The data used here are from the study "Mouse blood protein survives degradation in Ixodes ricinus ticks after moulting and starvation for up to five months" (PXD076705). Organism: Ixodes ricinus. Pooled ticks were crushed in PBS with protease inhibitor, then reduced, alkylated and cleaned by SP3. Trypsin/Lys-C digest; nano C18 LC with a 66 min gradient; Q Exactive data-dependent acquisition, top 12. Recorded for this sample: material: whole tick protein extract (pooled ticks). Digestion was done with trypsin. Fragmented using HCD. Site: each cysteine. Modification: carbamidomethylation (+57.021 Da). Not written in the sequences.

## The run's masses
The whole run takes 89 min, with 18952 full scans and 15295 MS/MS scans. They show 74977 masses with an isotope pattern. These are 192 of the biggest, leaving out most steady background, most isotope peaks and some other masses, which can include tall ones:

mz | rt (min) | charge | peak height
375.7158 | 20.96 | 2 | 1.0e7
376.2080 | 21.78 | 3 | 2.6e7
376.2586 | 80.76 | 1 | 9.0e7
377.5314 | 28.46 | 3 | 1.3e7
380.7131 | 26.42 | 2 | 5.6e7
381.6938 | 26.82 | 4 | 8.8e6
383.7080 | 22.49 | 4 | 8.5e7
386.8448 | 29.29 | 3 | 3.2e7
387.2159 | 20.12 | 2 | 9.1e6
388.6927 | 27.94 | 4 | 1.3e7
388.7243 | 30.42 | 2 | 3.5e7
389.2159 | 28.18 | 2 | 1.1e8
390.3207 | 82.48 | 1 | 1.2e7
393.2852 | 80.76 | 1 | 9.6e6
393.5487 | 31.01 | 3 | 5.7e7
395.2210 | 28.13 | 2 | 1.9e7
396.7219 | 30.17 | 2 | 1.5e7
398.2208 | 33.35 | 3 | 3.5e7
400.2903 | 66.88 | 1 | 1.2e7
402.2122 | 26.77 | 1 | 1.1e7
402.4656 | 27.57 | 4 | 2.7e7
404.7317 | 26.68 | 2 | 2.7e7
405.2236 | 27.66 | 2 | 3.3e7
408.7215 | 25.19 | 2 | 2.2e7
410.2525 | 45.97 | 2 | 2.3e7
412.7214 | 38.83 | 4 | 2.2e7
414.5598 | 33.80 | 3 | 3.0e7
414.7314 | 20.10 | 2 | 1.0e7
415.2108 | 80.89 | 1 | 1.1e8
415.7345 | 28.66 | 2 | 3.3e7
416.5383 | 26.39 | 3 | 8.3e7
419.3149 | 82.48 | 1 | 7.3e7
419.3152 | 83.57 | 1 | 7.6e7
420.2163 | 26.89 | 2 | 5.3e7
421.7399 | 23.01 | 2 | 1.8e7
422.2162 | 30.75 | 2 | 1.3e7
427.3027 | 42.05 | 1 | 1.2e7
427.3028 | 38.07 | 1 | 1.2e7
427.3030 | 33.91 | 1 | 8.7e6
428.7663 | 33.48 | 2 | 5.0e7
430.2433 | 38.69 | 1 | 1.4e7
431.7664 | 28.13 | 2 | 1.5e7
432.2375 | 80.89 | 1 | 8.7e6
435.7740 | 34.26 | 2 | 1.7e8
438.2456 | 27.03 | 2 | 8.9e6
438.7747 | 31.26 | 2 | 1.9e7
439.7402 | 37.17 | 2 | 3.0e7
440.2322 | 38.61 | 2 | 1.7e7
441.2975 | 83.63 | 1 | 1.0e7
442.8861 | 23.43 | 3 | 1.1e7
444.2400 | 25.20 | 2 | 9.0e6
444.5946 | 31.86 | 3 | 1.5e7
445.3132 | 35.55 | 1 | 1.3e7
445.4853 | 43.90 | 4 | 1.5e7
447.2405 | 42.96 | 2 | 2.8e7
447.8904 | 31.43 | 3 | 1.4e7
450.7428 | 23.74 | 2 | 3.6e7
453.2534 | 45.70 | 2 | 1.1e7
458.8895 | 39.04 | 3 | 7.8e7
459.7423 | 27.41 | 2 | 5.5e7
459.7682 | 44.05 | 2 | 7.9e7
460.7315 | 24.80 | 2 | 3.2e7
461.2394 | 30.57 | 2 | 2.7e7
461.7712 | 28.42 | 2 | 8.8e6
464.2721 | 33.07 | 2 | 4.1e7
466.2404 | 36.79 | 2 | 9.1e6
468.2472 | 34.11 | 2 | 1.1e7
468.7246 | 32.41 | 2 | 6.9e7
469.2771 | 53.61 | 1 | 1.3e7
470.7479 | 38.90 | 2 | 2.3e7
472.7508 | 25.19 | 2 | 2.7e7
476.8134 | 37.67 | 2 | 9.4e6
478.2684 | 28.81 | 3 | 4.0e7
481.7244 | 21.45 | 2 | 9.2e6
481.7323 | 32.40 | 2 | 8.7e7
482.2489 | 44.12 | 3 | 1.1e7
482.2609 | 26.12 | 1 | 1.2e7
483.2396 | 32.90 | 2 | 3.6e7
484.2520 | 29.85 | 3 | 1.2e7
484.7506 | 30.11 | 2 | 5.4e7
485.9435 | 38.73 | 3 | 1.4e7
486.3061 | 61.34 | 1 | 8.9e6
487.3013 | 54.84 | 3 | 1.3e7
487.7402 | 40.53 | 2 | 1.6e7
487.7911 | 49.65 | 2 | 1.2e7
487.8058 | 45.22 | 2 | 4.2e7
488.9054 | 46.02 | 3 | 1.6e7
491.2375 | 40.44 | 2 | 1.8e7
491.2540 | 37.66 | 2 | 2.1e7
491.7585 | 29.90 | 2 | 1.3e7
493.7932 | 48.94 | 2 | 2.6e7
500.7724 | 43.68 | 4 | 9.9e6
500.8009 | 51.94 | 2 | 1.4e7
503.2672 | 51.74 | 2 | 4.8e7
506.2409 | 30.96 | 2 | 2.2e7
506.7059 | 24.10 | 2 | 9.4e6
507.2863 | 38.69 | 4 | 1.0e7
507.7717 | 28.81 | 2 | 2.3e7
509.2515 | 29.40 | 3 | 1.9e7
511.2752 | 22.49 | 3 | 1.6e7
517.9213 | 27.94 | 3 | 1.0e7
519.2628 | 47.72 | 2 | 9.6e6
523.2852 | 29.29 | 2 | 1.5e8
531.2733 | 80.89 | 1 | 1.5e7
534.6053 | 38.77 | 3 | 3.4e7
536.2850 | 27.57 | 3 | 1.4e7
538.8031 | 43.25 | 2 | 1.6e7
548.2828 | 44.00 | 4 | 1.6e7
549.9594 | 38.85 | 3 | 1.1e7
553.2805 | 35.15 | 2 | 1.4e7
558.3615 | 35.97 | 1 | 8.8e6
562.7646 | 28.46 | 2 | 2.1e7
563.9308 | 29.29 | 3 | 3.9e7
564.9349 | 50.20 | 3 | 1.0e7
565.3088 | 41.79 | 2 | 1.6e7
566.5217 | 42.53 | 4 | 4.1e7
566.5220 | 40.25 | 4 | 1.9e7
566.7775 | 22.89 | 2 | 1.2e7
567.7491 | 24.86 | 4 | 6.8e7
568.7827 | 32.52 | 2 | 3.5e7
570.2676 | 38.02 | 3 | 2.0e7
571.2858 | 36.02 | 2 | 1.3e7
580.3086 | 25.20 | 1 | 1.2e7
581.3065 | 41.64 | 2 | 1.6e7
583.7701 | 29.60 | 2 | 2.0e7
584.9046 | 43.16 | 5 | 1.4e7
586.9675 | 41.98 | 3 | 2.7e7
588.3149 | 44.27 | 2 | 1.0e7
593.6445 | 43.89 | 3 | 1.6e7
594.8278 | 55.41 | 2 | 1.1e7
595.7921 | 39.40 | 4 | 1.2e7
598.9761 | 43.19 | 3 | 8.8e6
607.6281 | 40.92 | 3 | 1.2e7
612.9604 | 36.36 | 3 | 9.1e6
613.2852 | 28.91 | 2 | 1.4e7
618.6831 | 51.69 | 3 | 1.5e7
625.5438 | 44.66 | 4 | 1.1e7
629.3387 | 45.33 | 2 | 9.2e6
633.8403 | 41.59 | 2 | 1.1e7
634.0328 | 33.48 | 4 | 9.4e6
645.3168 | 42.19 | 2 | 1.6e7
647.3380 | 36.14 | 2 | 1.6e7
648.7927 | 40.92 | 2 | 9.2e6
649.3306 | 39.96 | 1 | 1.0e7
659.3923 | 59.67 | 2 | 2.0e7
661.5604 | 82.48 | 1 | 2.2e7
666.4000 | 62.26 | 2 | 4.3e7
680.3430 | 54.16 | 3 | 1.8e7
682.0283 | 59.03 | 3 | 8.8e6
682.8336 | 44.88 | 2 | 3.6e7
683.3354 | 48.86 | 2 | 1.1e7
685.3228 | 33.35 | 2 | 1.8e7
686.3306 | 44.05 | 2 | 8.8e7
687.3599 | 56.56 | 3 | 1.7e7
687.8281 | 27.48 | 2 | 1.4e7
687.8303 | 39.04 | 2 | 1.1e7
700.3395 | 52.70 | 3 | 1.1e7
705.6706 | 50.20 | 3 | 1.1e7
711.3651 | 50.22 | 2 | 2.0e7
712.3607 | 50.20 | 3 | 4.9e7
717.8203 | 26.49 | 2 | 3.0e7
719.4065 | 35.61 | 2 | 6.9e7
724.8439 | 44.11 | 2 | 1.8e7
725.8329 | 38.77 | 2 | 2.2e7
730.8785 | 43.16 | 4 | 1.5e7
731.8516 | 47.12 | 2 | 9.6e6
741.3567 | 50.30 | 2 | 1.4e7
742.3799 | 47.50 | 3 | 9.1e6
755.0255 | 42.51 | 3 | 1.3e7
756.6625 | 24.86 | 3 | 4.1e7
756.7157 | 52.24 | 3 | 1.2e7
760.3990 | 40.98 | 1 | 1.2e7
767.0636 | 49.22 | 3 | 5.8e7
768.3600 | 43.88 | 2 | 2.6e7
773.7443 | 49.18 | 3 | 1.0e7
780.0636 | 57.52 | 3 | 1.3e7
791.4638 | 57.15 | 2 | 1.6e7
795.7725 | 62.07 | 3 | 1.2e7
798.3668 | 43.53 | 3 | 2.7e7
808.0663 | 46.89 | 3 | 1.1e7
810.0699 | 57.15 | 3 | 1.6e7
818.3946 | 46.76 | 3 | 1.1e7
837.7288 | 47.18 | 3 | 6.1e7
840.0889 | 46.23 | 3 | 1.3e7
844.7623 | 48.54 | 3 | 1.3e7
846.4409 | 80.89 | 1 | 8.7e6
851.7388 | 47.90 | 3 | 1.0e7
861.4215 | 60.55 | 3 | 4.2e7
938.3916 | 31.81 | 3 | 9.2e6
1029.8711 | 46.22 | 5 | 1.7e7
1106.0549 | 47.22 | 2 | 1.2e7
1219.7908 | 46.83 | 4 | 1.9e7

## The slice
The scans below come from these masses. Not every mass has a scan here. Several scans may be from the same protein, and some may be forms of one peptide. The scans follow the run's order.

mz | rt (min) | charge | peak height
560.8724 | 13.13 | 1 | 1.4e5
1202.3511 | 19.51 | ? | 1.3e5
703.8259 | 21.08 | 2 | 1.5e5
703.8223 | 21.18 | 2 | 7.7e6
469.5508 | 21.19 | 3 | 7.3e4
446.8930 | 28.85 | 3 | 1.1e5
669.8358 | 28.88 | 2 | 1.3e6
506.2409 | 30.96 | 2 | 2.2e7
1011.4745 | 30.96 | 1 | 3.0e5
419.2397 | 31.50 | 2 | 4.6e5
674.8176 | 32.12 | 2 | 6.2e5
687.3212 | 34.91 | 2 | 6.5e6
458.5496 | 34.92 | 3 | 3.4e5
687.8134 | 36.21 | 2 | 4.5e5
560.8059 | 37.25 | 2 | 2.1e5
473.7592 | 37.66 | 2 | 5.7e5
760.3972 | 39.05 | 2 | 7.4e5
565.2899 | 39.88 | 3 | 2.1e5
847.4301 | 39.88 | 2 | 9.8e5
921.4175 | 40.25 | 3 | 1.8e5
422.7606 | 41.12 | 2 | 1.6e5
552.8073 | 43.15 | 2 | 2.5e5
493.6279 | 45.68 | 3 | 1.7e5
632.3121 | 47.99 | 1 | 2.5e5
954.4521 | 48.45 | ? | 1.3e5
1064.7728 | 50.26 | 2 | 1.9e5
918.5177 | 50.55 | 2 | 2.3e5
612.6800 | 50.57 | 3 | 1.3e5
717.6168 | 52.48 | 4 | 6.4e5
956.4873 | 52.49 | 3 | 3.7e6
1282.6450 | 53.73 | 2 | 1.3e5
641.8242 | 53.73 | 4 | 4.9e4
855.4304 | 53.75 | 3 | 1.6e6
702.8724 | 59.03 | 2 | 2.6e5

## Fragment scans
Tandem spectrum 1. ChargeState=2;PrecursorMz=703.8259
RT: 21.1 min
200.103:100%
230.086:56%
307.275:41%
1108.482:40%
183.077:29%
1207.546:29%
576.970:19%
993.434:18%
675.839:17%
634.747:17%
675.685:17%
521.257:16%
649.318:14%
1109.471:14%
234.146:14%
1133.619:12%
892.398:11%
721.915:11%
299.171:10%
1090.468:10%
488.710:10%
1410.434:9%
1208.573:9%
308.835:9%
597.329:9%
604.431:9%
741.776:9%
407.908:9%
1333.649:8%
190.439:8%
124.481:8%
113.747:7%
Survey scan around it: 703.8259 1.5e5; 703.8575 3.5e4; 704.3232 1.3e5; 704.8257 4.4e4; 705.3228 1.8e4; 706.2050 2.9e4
Annotated peaks: 183.077 [b2-NH3], 200.103 [b2], 234.146 [y2], 299.171 [b3], 488.710 [y9-NH3^2], 521.257 [y5], 649.318 [y6], 892.398 [y8], 993.434 [y9], 1090.468 [y10-H2O], 1108.482 [y10], 1207.546 [y11]
Ranking:
#1 AQVDTNEQGTESK: 99%
Source protein: Putative cuticular protein (A0A6B0V111)

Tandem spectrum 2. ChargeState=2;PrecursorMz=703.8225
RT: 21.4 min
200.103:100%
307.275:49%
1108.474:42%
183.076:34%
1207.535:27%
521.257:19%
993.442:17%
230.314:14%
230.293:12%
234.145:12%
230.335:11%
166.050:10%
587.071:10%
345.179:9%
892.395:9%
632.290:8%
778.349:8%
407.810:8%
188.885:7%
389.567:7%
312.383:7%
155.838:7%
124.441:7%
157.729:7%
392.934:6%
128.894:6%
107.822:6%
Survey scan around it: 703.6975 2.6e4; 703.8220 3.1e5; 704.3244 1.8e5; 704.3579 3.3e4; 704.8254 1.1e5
Same precursor as scan 1 and at about the same time. The peaks in common include scan 1's b2, y2, y5, y8, y9, y10 and y11.
Annotated peaks: 183.076 [b2-NH3], 200.103 [b2], 234.145 [y2], 345.179 [y3-H2O], 521.257 [y5], 632.290 [y6-NH3], 778.349 [y7], 892.395 [y8], 993.442 [y9], 1108.474 [y10], 1207.535 [y11]
Ranking:
#1 AQVDTNEQGTESK: 99%
Source protein: Putative cuticular protein (A0A6B0V111)

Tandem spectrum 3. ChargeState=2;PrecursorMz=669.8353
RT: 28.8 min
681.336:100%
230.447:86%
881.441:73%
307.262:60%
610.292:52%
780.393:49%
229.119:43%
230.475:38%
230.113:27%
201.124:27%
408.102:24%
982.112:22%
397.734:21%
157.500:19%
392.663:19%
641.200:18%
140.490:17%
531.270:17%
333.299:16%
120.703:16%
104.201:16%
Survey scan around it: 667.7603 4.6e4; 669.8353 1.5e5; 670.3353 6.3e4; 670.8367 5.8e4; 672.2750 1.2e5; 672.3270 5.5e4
Annotated peaks: 201.124 [a2], 229.119 [b2], 230.113 [TQ internal], 610.292 [y5], 681.336 [y6], 780.393 [y7], 881.441 [y8]
Ranking:
#1 VETQTVAGTNYR: 90%
Source protein: Putative tick cistatins 1 (V5IGM5)

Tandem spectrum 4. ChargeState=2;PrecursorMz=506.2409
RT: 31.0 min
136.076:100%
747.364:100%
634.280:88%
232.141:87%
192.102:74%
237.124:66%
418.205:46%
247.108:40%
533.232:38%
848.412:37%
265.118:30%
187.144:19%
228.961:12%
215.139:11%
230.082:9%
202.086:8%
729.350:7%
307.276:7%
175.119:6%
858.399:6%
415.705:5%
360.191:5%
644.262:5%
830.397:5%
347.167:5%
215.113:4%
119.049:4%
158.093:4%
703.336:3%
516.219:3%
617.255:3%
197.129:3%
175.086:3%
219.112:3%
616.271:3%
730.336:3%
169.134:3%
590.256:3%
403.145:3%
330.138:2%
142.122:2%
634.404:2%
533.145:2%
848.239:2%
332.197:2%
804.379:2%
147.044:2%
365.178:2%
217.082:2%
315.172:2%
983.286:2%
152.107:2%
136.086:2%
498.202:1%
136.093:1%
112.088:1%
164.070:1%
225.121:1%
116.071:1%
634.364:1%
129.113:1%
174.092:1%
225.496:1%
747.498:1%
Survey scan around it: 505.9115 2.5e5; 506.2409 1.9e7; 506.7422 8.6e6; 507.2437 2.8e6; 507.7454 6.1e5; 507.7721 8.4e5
Annotated peaks: 112.088 [imm R-NH3], 129.113 [imm R], 136.076 [imm Y], 158.093 [y1-NH3], 175.119 [y1], 187.144 [TL-CO internal], 197.129 [TL-H2O internal], 215.113 [y2-NH3], 215.139 [TL internal], 217.082 [TD internal], 232.141 [y2], 237.124 [a2], 247.108 [b2-H2O], 265.118 [b2], 330.138 [y3-NH3], 347.167 [y3], 360.191 [b3-H2O], 365.178 [y7-H2O^2], 403.145 [TDAD internal], 415.705 [y8-H2O^2], 418.205 [y4], 533.232 [y5], 616.271 [y6-H2O], 617.255 [y6-NH3], 634.280 [y6], 729.350 [y7-H2O], 730.336 [y7-NH3], 747.364 [y7], 830.397 [y8-H2O], 848.412 [y8]
Ranking:
#1 YTLTDADGR: 99%
Source protein: Putative cuticular protein (A0A6B0V111)

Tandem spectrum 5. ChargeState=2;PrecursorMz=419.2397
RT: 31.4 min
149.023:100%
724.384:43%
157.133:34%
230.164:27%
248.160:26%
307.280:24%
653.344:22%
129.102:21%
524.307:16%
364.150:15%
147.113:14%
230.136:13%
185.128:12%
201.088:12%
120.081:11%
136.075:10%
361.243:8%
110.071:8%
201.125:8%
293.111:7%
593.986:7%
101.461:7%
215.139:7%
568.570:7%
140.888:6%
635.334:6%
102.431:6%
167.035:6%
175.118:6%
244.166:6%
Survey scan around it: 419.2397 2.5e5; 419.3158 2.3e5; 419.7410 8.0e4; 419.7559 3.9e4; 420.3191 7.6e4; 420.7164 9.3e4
Annotated peaks: 129.102 [y1-H2O], 136.075 [imm Y], 147.113 [y1], 157.133 [a2], 185.128 [b2], 248.160 [y2], 361.243 [y3], 364.150 [AEY internal], 524.307 [y4], 635.334 [y5-H2O], 653.344 [y5], 724.384 [y6]
Ranking:
#1 LAEYLTK: 99%
Source protein: Alpha-1,4 glucan phosphorylase (A0A0K8RKQ5)

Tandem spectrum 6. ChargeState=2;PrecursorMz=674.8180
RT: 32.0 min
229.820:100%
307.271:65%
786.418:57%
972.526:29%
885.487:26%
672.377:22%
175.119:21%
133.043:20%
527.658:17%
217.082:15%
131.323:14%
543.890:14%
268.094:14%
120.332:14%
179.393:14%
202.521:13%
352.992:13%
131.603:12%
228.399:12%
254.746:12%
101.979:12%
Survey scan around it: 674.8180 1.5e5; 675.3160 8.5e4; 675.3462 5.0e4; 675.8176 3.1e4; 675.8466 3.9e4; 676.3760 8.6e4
Annotated peaks: 133.043 [imm C(cam)], 175.119 [y1], 217.082 [b2], 672.377 [y6], 786.418 [y7], 885.487 [y8], 972.526 [y9]
Ranking:
#1 DTCSVNANALQR: 99%
Source protein: Putative tick cistatins 1 (V5IGM5)

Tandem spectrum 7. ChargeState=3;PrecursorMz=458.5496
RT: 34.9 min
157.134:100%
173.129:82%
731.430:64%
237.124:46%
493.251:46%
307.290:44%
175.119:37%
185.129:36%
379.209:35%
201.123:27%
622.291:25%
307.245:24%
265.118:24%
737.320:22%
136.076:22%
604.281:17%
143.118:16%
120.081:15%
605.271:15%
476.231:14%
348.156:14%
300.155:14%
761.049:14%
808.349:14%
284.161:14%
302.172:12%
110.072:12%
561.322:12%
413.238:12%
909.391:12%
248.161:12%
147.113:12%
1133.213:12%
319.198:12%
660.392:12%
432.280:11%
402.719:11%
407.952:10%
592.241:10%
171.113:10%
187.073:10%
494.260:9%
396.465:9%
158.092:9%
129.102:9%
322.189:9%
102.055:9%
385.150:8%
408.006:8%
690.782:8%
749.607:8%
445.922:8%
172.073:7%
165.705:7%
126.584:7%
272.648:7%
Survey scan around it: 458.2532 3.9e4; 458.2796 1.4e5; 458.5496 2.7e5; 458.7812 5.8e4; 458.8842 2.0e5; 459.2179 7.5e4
Annotated peaks: 102.055 [imm E], 120.081 [imm F], 136.076 [imm Y], 158.092 [y1-NH3], 173.129 [a2], 175.119 [y1], 201.123 [b2], 284.161 [b3-H2O], 302.172 [b3], 322.189 [y2], 379.209 [y3], 476.231 [y4-NH3], 493.251 [y4], 604.281 [y5-H2O], 605.271 [y5-NH3], 622.291 [y5], 737.320 [y6], 808.349 [y7], 909.391 [y8]
Ranking:
#1 TVTYTADENGFR: 99%
Source protein: Putative cuticular protein (A0A6B0V111)

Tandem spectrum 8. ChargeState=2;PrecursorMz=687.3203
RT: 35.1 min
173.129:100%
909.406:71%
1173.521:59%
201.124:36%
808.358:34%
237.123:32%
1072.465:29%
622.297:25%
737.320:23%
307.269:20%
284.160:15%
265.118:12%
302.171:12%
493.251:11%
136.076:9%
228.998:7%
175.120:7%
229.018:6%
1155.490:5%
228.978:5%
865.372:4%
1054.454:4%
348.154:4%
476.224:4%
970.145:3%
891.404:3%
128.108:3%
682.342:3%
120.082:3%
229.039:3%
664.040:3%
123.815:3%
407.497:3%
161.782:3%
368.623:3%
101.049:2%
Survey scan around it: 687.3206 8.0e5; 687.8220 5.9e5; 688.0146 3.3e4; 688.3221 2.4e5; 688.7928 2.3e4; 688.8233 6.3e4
Same neutral mass as scan 7, in a different charge state and at about the same time. Recurring here: that scan's b2, b3, y1, y4, y5, y6, y7 and y8.
Annotated peaks: 120.082 [imm F], 136.076 [imm Y], 173.129 [a2], 175.120 [y1], 201.124 [b2], 237.123 [TY-CO internal], 265.118 [TY internal], 284.160 [b3-H2O], 302.171 [b3], 476.224 [y4-NH3], 493.251 [y4], 622.297 [y5], 737.320 [y6], 808.358 [y7], 891.404 [y8-H2O], 909.406 [y8], 1054.454 [y9-H2O], 1072.465 [y9], 1173.521 [y10]
Ranking:
#1 TVTYTADENGFR: 99%
Source protein: Putative cuticular protein (A0A6B0V111)

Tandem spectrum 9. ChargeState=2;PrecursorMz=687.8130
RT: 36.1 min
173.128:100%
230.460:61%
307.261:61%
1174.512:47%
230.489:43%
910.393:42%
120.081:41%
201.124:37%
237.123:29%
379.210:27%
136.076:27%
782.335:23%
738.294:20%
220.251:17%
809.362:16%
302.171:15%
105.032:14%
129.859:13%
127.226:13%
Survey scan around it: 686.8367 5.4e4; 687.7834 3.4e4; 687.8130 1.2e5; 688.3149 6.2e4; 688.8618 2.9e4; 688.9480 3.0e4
Compared with scan 7, the neutral mass is about 0.98 Da heavier. The peaks in common include scan 7's b2, b3 and y3. Shifted by that mass: scan 7's y8 to 910.393.
Annotated peaks: 120.081 [imm F], 136.076 [imm Y], 173.128 [a2], 201.124 [b2], 302.171 [b3], 379.210 [y3], 910.393 [y8], 1174.512 [y10]
Ranking:
#1 TVTYTADEN(+0.98)GFR: 80%
Source protein: Putative cuticular protein (A0A6B0V111), if the peptide is right

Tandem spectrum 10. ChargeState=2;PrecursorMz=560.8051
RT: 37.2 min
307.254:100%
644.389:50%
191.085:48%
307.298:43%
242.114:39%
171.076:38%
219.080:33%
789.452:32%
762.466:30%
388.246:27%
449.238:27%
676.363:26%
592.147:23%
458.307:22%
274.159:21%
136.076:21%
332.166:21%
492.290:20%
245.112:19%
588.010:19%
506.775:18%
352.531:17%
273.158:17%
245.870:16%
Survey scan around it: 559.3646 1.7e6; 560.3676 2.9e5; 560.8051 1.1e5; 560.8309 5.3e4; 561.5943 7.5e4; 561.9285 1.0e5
Annotated peaks: 191.085 [a2], 219.080 [b2], 273.158 [y3-H2O], 332.166 [b3], 449.238 [y5], 676.363 [y7], 789.452 [y8]
Ranking:
#1 M(+15.99)ALLNIASSGK: 90%
Source protein: Alpha-1,4 glucan phosphorylase (A0A0K8RKQ5)

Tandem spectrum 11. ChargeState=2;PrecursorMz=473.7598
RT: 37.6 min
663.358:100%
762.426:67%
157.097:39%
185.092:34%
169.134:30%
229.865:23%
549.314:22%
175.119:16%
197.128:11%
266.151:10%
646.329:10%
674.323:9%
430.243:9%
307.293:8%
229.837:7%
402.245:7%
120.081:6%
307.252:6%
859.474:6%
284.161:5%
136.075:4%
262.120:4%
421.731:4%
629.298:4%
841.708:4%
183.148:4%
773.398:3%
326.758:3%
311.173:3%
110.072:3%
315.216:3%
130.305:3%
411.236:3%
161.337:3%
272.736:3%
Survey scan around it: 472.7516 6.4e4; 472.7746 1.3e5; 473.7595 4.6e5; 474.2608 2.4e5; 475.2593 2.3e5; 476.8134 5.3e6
Annotated peaks: 120.081 [imm F], 157.097 [a2], 169.134 [PV-CO internal], 175.119 [y1], 185.092 [b2], 197.128 [PV internal], 262.120 [NF internal], 266.151 [b3-H2O], 284.161 [b3], 311.173 [PVN internal], 402.245 [y3], 421.731 [y7-NH3^2], 430.243 [y7^2], 549.314 [y4], 646.329 [y5-NH3], 663.358 [y5], 762.426 [y6], 859.474 [y7]
Ranking:
#1 SPVNFNLR: 99%
Source protein: Alpha-1,4 glucan phosphorylase (A0A0K8RKQ5)

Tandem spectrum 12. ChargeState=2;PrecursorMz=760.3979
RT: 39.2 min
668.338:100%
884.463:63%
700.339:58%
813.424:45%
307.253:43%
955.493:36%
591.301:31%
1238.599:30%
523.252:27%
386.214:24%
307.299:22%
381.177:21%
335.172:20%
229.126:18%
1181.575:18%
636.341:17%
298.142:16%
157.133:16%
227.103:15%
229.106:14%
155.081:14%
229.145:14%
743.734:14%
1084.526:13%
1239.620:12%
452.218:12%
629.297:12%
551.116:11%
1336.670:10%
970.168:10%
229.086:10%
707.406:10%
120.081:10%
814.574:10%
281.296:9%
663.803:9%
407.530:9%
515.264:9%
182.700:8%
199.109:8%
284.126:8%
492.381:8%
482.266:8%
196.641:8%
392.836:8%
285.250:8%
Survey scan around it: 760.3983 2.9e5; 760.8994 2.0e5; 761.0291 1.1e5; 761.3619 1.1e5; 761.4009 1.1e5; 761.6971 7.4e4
Annotated peaks: 155.081 [PG internal], 157.133 [a2], 199.109 [PE-CO internal], 227.103 [PE internal], 284.126 [GPE internal], 298.142 [PEA internal], 381.177 [PGPE internal], 386.214 [y3], 452.218 [PGPEA internal], 482.266 [PEAAI internal], 515.264 [y4], 523.252 [PGPEAA internal], 591.301 [y11^2], 629.297 [y5], 636.341 [b7], 668.338 [y13^2], 700.339 [y6], 813.424 [y7], 884.463 [y8], 955.493 [y9], 1084.526 [y10], 1181.575 [y11], 1238.599 [y12]
Ranking:
#1 ALPGPEAAIANEPNR: 99%
Source protein: Putative cuticular protein (A0A6B0V111)

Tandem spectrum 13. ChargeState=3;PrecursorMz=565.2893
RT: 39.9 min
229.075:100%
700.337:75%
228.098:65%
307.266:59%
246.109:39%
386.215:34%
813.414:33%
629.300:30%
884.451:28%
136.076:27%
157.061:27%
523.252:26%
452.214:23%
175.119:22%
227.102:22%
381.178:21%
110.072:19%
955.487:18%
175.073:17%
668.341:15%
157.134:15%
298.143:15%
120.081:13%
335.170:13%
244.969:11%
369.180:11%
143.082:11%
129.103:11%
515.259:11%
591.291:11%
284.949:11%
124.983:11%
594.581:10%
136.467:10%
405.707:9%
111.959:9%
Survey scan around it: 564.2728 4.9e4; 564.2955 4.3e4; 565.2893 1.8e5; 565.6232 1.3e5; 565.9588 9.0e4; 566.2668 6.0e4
Compared with scan 12, the neutral mass is about 174.06 Da heavier. Shared peaks include scan 12's y4, y5, y6, y7, y8, y9, y11^2 and y13^2.
Annotated peaks: 143.082 [AA internal], 157.061 [b2-H2O], 175.073 [b2], 175.119 [y1], 227.102 [PE internal], 228.098 [b3-H2O], 246.109 [b3], 369.180 [PEAA internal], 381.178 [PGPE internal], 386.215 [y3], 452.214 [PGPEA internal], 515.259 [y4], 523.252 [PGPEAA internal], 591.291 [y11^2], 629.300 [y5], 668.341 [y13^2], 700.337 [y6], 813.414 [y7], 884.451 [y8], 955.487 [y9]
Ranking:
#1 SSALPGPEAAIANEPNR: 99%
Source protein: Putative cuticular protein (A0A6B0V111)

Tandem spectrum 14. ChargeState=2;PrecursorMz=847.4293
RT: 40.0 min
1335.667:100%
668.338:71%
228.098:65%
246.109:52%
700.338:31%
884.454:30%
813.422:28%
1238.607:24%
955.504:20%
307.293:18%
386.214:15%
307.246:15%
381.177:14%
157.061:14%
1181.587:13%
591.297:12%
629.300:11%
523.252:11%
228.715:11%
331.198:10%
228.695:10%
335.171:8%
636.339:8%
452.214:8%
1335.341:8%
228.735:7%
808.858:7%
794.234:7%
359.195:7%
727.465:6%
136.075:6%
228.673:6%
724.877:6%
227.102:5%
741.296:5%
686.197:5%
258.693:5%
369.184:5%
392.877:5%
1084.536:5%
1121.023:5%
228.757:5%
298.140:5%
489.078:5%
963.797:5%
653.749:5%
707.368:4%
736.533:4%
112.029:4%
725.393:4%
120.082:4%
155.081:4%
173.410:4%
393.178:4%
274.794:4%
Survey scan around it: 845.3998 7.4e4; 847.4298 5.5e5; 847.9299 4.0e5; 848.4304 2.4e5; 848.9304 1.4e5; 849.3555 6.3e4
Same neutral mass as scan 13, at another charge and at about the same time. Recurring here: that scan's y3, y5, y6, y7, y8, y9, y11^2 and y13^2.
Annotated peaks: 155.081 [PG internal], 157.061 [b2-H2O], 227.102 [PE internal], 228.098 [b3-H2O], 246.109 [b3], 298.140 [PEA internal], 331.198 [a4], 359.195 [b4], 369.184 [y3-NH3], 381.177 [PGPE internal], 386.214 [y3], 452.214 [PGPEA internal], 523.252 [PGPEAA internal], 591.297 [y11^2], 629.300 [y5], 668.338 [y13^2], 700.338 [y6], 724.877 [y14^2], 813.422 [y7], 884.454 [y8], 955.504 [y9], 1084.536 [y10], 1181.587 [y11], 1238.607 [y12], 1335.667 [y13]
Ranking:
#1 SSALPGPEAAIANEPNR: 99%
Source protein: Putative cuticular protein (A0A6B0V111)

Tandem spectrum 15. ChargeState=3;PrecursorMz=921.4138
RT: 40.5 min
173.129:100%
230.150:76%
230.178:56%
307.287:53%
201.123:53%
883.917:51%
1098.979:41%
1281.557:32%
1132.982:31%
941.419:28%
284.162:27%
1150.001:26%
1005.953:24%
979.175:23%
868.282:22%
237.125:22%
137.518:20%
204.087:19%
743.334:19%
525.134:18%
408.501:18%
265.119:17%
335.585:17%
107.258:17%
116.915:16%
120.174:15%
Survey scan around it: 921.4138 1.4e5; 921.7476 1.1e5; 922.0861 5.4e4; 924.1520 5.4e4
Annotated peaks: 173.129 [a2], 201.123 [b2], 265.119 [TY internal], 284.162 [b3-H2O], 883.917 [y16^2], 941.419 [y17^2], 1005.953 [y18^2], 1098.979 [y20^2], 1150.001 [b21^2], 1281.557 [y23^2]
Ranking:
#1 TVTYTADEN(+0.98)GFRAQVDTNEQGTESK: 85%
Source protein: Putative cuticular protein (A0A6B0V111)

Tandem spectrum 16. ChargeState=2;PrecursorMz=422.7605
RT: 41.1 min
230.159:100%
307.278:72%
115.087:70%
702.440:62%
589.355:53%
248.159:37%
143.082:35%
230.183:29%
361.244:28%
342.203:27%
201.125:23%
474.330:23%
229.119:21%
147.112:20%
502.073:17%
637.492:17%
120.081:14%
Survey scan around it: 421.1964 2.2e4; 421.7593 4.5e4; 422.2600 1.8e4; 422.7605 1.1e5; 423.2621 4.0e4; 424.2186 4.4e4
Annotated peaks: 115.087 [a2], 143.082 [b2], 147.112 [y1], 201.125 [LD-CO internal], 229.119 [LD internal], 248.159 [y2], 342.203 [LDL internal], 361.244 [y3], 474.330 [y4], 589.355 [y5], 702.440 [y6]
Ranking:
#1 AALDLLTK: 99%
Source protein: Putative diacetyl reductase/l-xylulose reductase (A0A0K8RFP6)

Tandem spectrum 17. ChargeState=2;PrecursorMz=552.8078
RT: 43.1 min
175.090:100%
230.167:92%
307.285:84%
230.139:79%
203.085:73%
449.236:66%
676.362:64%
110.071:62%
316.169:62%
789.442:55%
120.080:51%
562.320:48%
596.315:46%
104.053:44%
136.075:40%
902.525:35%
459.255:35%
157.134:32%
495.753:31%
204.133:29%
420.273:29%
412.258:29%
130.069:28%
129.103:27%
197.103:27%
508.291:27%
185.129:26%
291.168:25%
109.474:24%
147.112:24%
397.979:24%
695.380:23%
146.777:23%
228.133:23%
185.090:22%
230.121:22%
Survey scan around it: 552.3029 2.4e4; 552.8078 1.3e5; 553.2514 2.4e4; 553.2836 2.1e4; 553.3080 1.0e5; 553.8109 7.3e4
Compared with scan 10, the neutral mass is about 15.99 Da lighter. The peaks in common include scan 10's y5, y7 and y8. Shifted by that mass: scan 10's b2 to 203.085, b3 to 316.169.
Annotated peaks: 104.053 [imm M], 129.103 [y1-H2O], 147.112 [y1], 157.134 [AL-CO internal], 175.090 [a2], 185.129 [AL internal], 203.085 [b2], 204.133 [y2], 228.133 [LN internal], 291.168 [y3], 316.169 [b3], 412.258 [ALLN internal], 449.236 [y5], 562.320 [y6], 676.362 [y7], 789.442 [y8], 902.525 [y9]
Ranking:
#1 MALLNIASSGK: 99%
Source protein: Alpha-1,4 glucan phosphorylase (A0A0K8RKQ5)

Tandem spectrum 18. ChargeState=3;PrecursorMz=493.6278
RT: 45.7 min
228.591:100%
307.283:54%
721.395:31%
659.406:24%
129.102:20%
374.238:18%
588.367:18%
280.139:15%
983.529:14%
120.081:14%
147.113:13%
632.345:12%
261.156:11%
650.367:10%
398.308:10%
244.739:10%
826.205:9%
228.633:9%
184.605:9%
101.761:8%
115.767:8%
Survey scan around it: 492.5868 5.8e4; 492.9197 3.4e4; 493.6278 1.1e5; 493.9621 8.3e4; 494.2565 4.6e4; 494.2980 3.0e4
Annotated peaks: 129.102 [y1-H2O], 147.113 [y1], 261.156 [y2], 280.139 [b3], 374.238 [y3], 588.367 [y5], 632.345 [b7-H2O], 650.367 [b7], 659.406 [y6], 721.395 [b8]
Ranking:
#1 AAHLVSAAVATILNK: 99%
Source protein: Phosphotransferase (A0A131Y2F2)

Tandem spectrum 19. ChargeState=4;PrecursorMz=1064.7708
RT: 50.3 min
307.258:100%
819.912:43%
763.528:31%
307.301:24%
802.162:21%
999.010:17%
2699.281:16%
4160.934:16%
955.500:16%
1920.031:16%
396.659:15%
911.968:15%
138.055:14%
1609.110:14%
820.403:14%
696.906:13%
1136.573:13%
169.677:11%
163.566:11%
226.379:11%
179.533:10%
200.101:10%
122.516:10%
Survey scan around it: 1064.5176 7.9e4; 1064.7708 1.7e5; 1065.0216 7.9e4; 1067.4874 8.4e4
Annotated peaks: 200.101 [b2], 819.912 [y15^2], 911.968 [y17^2], 955.500 [y18^2], 999.010 [y19^2], 1136.573 [y21^2]
Ranking:
#1 AQVDTNEQGTESKNPADVVFQSSALPGPEAAIANEPNRFR isolated at M+1: 35%
#2 AQVDTN(+0.98)EQGTESKNPADVVFQSSALPGPEAAIANEPNRFR: 10%
#3 AQVDTNEQGTESKN(+0.98)PADVVFQSSALPGPEAAIANEPNRFR: 10%
Either deamidation, or the instrument picked a heavier isotope.
Source protein: Putative cuticular protein (A0A6B0V111), if the peptide is right

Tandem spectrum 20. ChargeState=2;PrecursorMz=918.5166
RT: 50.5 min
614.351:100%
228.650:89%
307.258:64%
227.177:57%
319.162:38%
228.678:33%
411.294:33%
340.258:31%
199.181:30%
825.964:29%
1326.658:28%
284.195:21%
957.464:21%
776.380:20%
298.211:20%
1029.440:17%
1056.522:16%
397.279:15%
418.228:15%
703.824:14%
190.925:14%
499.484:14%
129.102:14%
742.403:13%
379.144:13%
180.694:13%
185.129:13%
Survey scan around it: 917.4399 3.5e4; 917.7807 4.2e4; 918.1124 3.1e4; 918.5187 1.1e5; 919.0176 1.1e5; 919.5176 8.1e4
Annotated peaks: 129.102 [y1-H2O], 185.129 [IA internal], 199.181 [a2], 227.177 [b2], 284.195 [IAV internal], 298.211 [IIA internal], 319.162 [y3], 340.258 [b3], 397.279 [IIAV internal], 411.294 [b4], 418.228 [y4], 614.351 [y6], 957.464 [y9], 1056.522 [y10], 1326.658 [y13]
Ranking:
#1 LIIAVGNVVNNDPVVGDK: 99%
Source protein: Alpha-1,4 glucan phosphorylase (A0A0K8RKQ5)

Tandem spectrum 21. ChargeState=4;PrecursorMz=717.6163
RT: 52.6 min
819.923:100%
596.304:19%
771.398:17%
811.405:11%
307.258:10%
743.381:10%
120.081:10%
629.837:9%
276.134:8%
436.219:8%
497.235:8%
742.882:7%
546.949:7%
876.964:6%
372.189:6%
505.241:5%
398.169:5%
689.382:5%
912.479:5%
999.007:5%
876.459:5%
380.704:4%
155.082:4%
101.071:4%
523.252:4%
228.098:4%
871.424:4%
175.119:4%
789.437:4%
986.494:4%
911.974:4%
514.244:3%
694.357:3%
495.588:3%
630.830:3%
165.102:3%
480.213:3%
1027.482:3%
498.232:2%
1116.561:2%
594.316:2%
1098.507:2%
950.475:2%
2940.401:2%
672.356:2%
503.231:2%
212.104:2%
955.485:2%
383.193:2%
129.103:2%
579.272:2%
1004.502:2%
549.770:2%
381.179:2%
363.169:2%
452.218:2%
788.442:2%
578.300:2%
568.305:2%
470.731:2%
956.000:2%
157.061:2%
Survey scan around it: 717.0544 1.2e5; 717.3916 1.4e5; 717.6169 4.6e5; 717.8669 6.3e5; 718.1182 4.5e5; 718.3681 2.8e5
Annotated peaks: 101.071 [imm Q], 120.081 [imm F], 155.082 [PG internal], 175.119 [y1], 212.104 [b2], 276.134 [FQ internal], 363.169 [FQS internal], 381.179 [PGPE internal], 383.193 [PADV internal], 398.169 [b4], 480.213 [b5-NH3], 495.588 [y13^3], 497.235 [b5], 523.252 [PGPEAA internal], 546.949 [y15^3], 568.305 [a6], 578.300 [b6-H2O], 579.272 [b6-NH3], 594.316 [y10^2], 596.304 [b6], 629.837 [y11^2], 672.356 [y5-NH3], 689.382 [y5], 694.357 [y12^2], 742.882 [y13^2], 743.381 [b7], 771.398 [y14^2], 811.405 [y15-NH3^2], 819.923 [y15^2], 871.424 [b8], 876.459 [y16^2], 876.964 [y16^2 M+1], 911.974 [y17^2], 912.479 [y17^2 M+1], 955.485 [y18^2], 986.494 [y8-NH3], 999.007 [y19^2], 1027.482 [b10-H2O], 1098.507 [b11-H2O]
Ranking:
#1 NPADVVFQSSALPGPEAAIANEPNRFR: 99%
Source protein: Putative cuticular protein (A0A6B0V111)

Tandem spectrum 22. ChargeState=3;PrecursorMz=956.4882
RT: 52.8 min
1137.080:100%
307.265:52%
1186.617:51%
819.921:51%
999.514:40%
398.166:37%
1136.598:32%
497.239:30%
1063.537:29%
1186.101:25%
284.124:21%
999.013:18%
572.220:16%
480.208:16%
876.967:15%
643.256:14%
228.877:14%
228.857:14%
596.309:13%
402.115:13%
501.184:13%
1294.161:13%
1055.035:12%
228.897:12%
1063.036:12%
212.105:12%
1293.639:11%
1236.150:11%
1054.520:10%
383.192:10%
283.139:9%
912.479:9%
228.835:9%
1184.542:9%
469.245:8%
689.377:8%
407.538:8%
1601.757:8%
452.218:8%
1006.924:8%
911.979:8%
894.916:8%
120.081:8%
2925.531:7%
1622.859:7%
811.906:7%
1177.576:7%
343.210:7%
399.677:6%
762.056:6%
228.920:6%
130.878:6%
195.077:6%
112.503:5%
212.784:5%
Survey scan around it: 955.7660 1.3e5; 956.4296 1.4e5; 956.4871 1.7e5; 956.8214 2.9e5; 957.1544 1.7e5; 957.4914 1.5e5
Same neutral mass as scan 21, in a different charge state and at about the same time. Recurring here: scan 21's b2, b4, b5, b6, y5, y15^2, y17^2 and y19^2.
Annotated peaks: 120.081 [imm F], 195.077 [b2-NH3], 212.105 [b2], 283.139 [b3], 284.124 [PAD internal], 383.192 [PADV internal], 398.166 [b4], 480.208 [b5-NH3], 497.239 [b5], 596.309 [b6], 689.377 [y5], 819.921 [y15^2], 911.979 [y17^2], 912.479 [y17^2 M+1], 999.013 [y19^2], 999.514 [y19^2 M+1], 1054.520 [y20-NH3^2], 1063.036 [y20^2], 1063.537 [y20^2 M+1], 1136.598 [y21^2], 1177.576 [y22-NH3^2], 1186.101 [y22^2]
Ranking:
#1 NPADVVFQSSALPGPEAAIANEPNRFR: 90%
Source protein: Putative cuticular protein (A0A6B0V111)

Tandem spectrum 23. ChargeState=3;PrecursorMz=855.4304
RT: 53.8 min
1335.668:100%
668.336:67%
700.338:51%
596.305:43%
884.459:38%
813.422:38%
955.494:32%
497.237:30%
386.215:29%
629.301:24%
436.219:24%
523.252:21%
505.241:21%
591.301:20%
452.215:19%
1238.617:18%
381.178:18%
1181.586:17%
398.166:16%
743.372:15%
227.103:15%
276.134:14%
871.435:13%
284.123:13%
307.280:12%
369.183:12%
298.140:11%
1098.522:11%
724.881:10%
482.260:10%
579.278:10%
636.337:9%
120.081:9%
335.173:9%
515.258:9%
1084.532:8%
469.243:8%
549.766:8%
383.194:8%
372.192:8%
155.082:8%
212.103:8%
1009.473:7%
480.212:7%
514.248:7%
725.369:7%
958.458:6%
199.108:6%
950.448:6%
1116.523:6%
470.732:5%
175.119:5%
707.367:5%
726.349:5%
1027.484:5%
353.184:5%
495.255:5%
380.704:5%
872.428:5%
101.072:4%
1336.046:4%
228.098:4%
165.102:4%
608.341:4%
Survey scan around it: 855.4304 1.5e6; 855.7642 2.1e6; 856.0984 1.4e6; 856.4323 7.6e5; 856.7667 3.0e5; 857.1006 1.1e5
Relative to scan 21, this peptide measures about 303.17 Da lighter. Shared peaks include that scan's b2, b4, b5, b6, b7, b8 and y1. Moved by the same mass, divided by the ion's charge: that scan's y5 to 386.215 (y3 here), y13^2 to 591.301 (y11^2 here), y15^2 to 668.336 (y13^2 here), y16^2 to 724.881 (y14^2 here).
Annotated peaks: 101.072 [imm Q], 120.081 [imm F], 155.082 [PG internal], 175.119 [y1], 199.108 [PE-CO internal], 212.103 [b2], 227.103 [PE internal], 276.134 [FQ internal], 284.123 [PAD internal], 298.140 [PEA internal], 381.178 [PGPE internal], 383.194 [PADV internal], 386.215 [y3], 398.166 [b4], 452.215 [PGPEA internal], 469.243 [y9-H2O^2], 480.212 [b5-NH3], 482.260 [PADVV internal], 497.237 [b5], 515.258 [y4], 523.252 [PGPEAA internal], 579.278 [b6-NH3], 591.301 [y11^2], 596.305 [b6], 629.301 [y5], 668.336 [y13^2], 700.338 [y6], 724.881 [y14^2], 725.369 [b7-H2O], 726.349 [b7-NH3], 743.372 [b7], 813.422 [y7], 871.435 [b8], 884.459 [y8], 955.494 [y9], 958.458 [b9], 1027.484 [b10-H2O], 1084.532 [y10], 1098.522 [b11-H2O], 1116.523 [b11], 1181.586 [y11], 1238.617 [y12], 1335.668 [y13]
Ranking:
#1 NPADVVFQSSALPGPEAAIANEPNR: 99%
Source protein: Putative cuticular protein (A0A6B0V111)

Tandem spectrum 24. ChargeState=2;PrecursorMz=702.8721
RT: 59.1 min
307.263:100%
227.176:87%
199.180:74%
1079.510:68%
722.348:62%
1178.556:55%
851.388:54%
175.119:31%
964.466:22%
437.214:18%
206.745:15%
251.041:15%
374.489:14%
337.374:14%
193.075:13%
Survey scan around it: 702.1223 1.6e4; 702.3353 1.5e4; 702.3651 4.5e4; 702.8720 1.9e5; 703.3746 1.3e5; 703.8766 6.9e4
Annotated peaks: 175.119 [y1], 199.180 [a2], 227.176 [b2], 437.214 [y3], 722.348 [y6], 851.388 [y7], 964.466 [y8], 1079.510 [y9], 1178.556 [y10]
Ranking:
#1 LLVDIEGLDFDR: 99%
Source protein: Alpha-1,4 glucan phosphorylase (A0A0K8RKQ5)

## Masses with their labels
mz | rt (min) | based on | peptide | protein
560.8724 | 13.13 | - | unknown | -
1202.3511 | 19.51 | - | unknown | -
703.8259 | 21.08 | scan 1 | AQVDTNEQGTESK | Putative cuticular protein (A0A6B0V111)
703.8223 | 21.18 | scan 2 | AQVDTNEQGTESK | Putative cuticular protein (A0A6B0V111)
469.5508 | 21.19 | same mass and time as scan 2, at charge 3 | AQVDTNEQGTESK | Putative cuticular protein (A0A6B0V111)
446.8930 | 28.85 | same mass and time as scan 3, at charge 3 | VETQTVAGTNYR | Putative tick cistatins 1 (V5IGM5)
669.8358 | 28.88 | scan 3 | VETQTVAGTNYR | Putative tick cistatins 1 (V5IGM5)
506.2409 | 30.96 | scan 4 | YTLTDADGR | Putative cuticular protein (A0A6B0V111)
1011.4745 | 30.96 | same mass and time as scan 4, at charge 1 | YTLTDADGR | Putative cuticular protein (A0A6B0V111)
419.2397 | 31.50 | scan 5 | LAEYLTK | Alpha-1,4 glucan phosphorylase (A0A0K8RKQ5)
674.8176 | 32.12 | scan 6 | DTCSVNANALQR | Putative tick cistatins 1 (V5IGM5)
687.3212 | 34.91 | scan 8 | TVTYTADENGFR | Putative cuticular protein (A0A6B0V111)
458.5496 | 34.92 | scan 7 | TVTYTADENGFR | Putative cuticular protein (A0A6B0V111)
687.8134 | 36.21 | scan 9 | TVTYTADEN(+0.98)GFR (uncertain) | Putative cuticular protein (A0A6B0V111), if the peptide is right
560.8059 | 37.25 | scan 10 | M(+15.99)ALLNIASSGK | Alpha-1,4 glucan phosphorylase (A0A0K8RKQ5)
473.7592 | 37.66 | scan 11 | SPVNFNLR | Alpha-1,4 glucan phosphorylase (A0A0K8RKQ5)
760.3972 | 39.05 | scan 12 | ALPGPEAAIANEPNR | Putative cuticular protein (A0A6B0V111)
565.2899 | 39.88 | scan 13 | SSALPGPEAAIANEPNR | Putative cuticular protein (A0A6B0V111)
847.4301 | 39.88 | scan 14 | SSALPGPEAAIANEPNR | Putative cuticular protein (A0A6B0V111)
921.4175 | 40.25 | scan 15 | TVTYTADEN(+0.98)GFRAQVDTNEQGTESK | Putative cuticular protein (A0A6B0V111)
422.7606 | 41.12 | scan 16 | AALDLLTK | Putative diacetyl reductase/l-xylulose reductase (A0A0K8RFP6)
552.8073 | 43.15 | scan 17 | MALLNIASSGK | Alpha-1,4 glucan phosphorylase (A0A0K8RKQ5)
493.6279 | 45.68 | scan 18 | AAHLVSAAVATILNK | Phosphotransferase (A0A131Y2F2)
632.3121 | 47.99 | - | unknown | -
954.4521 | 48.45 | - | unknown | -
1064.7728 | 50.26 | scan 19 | AQVDTNEQGTESKNPADVVFQSSALPGPEAAIANEPNRFR isolated at M+1 (only a guess) | Putative cuticular protein (A0A6B0V111), if the peptide is right
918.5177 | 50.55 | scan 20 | LIIAVGNVVNNDPVVGDK | Alpha-1,4 glucan phosphorylase (A0A0K8RKQ5)
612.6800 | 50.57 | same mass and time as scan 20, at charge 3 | LIIAVGNVVNNDPVVGDK | Alpha-1,4 glucan phosphorylase (A0A0K8RKQ5)
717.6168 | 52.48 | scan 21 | NPADVVFQSSALPGPEAAIANEPNRFR | Putative cuticular protein (A0A6B0V111)
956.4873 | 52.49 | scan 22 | NPADVVFQSSALPGPEAAIANEPNRFR | Putative cuticular protein (A0A6B0V111)
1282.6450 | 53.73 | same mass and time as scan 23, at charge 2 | NPADVVFQSSALPGPEAAIANEPNR | Putative cuticular protein (A0A6B0V111)
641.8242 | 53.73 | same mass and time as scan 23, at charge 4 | NPADVVFQSSALPGPEAAIANEPNR | Putative cuticular protein (A0A6B0V111)
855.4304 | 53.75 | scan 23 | NPADVVFQSSALPGPEAAIANEPNR | Putative cuticular protein (A0A6B0V111)
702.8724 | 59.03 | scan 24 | LLVDIEGLDFDR | Alpha-1,4 glucan phosphorylase (A0A0K8RKQ5)

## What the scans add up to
- Scans 1, 2, 4, 7, 8, 12, 13, 14, 15, 21, 22 and 23: 8 peptides of Putative cuticular protein (A0A6B0V111). These scans cover residues 114-122 and 125-176 of its 186 residues. Scans 9 and 19 may belong here too.
- Scans 3 and 6: 2 peptides of Putative tick cistatins 1 (V5IGM5). These scans cover residues 70-81 and 100-111 of its 134 residues.
- Scans 5, 10, 11, 17, 20 and 24: 5 peptides of Alpha-1,4 glucan phosphorylase (A0A0K8RKQ5). These scans cover residues 251-258, 355-366, 549-555, 626-643 and 804-814 of its 866 residues.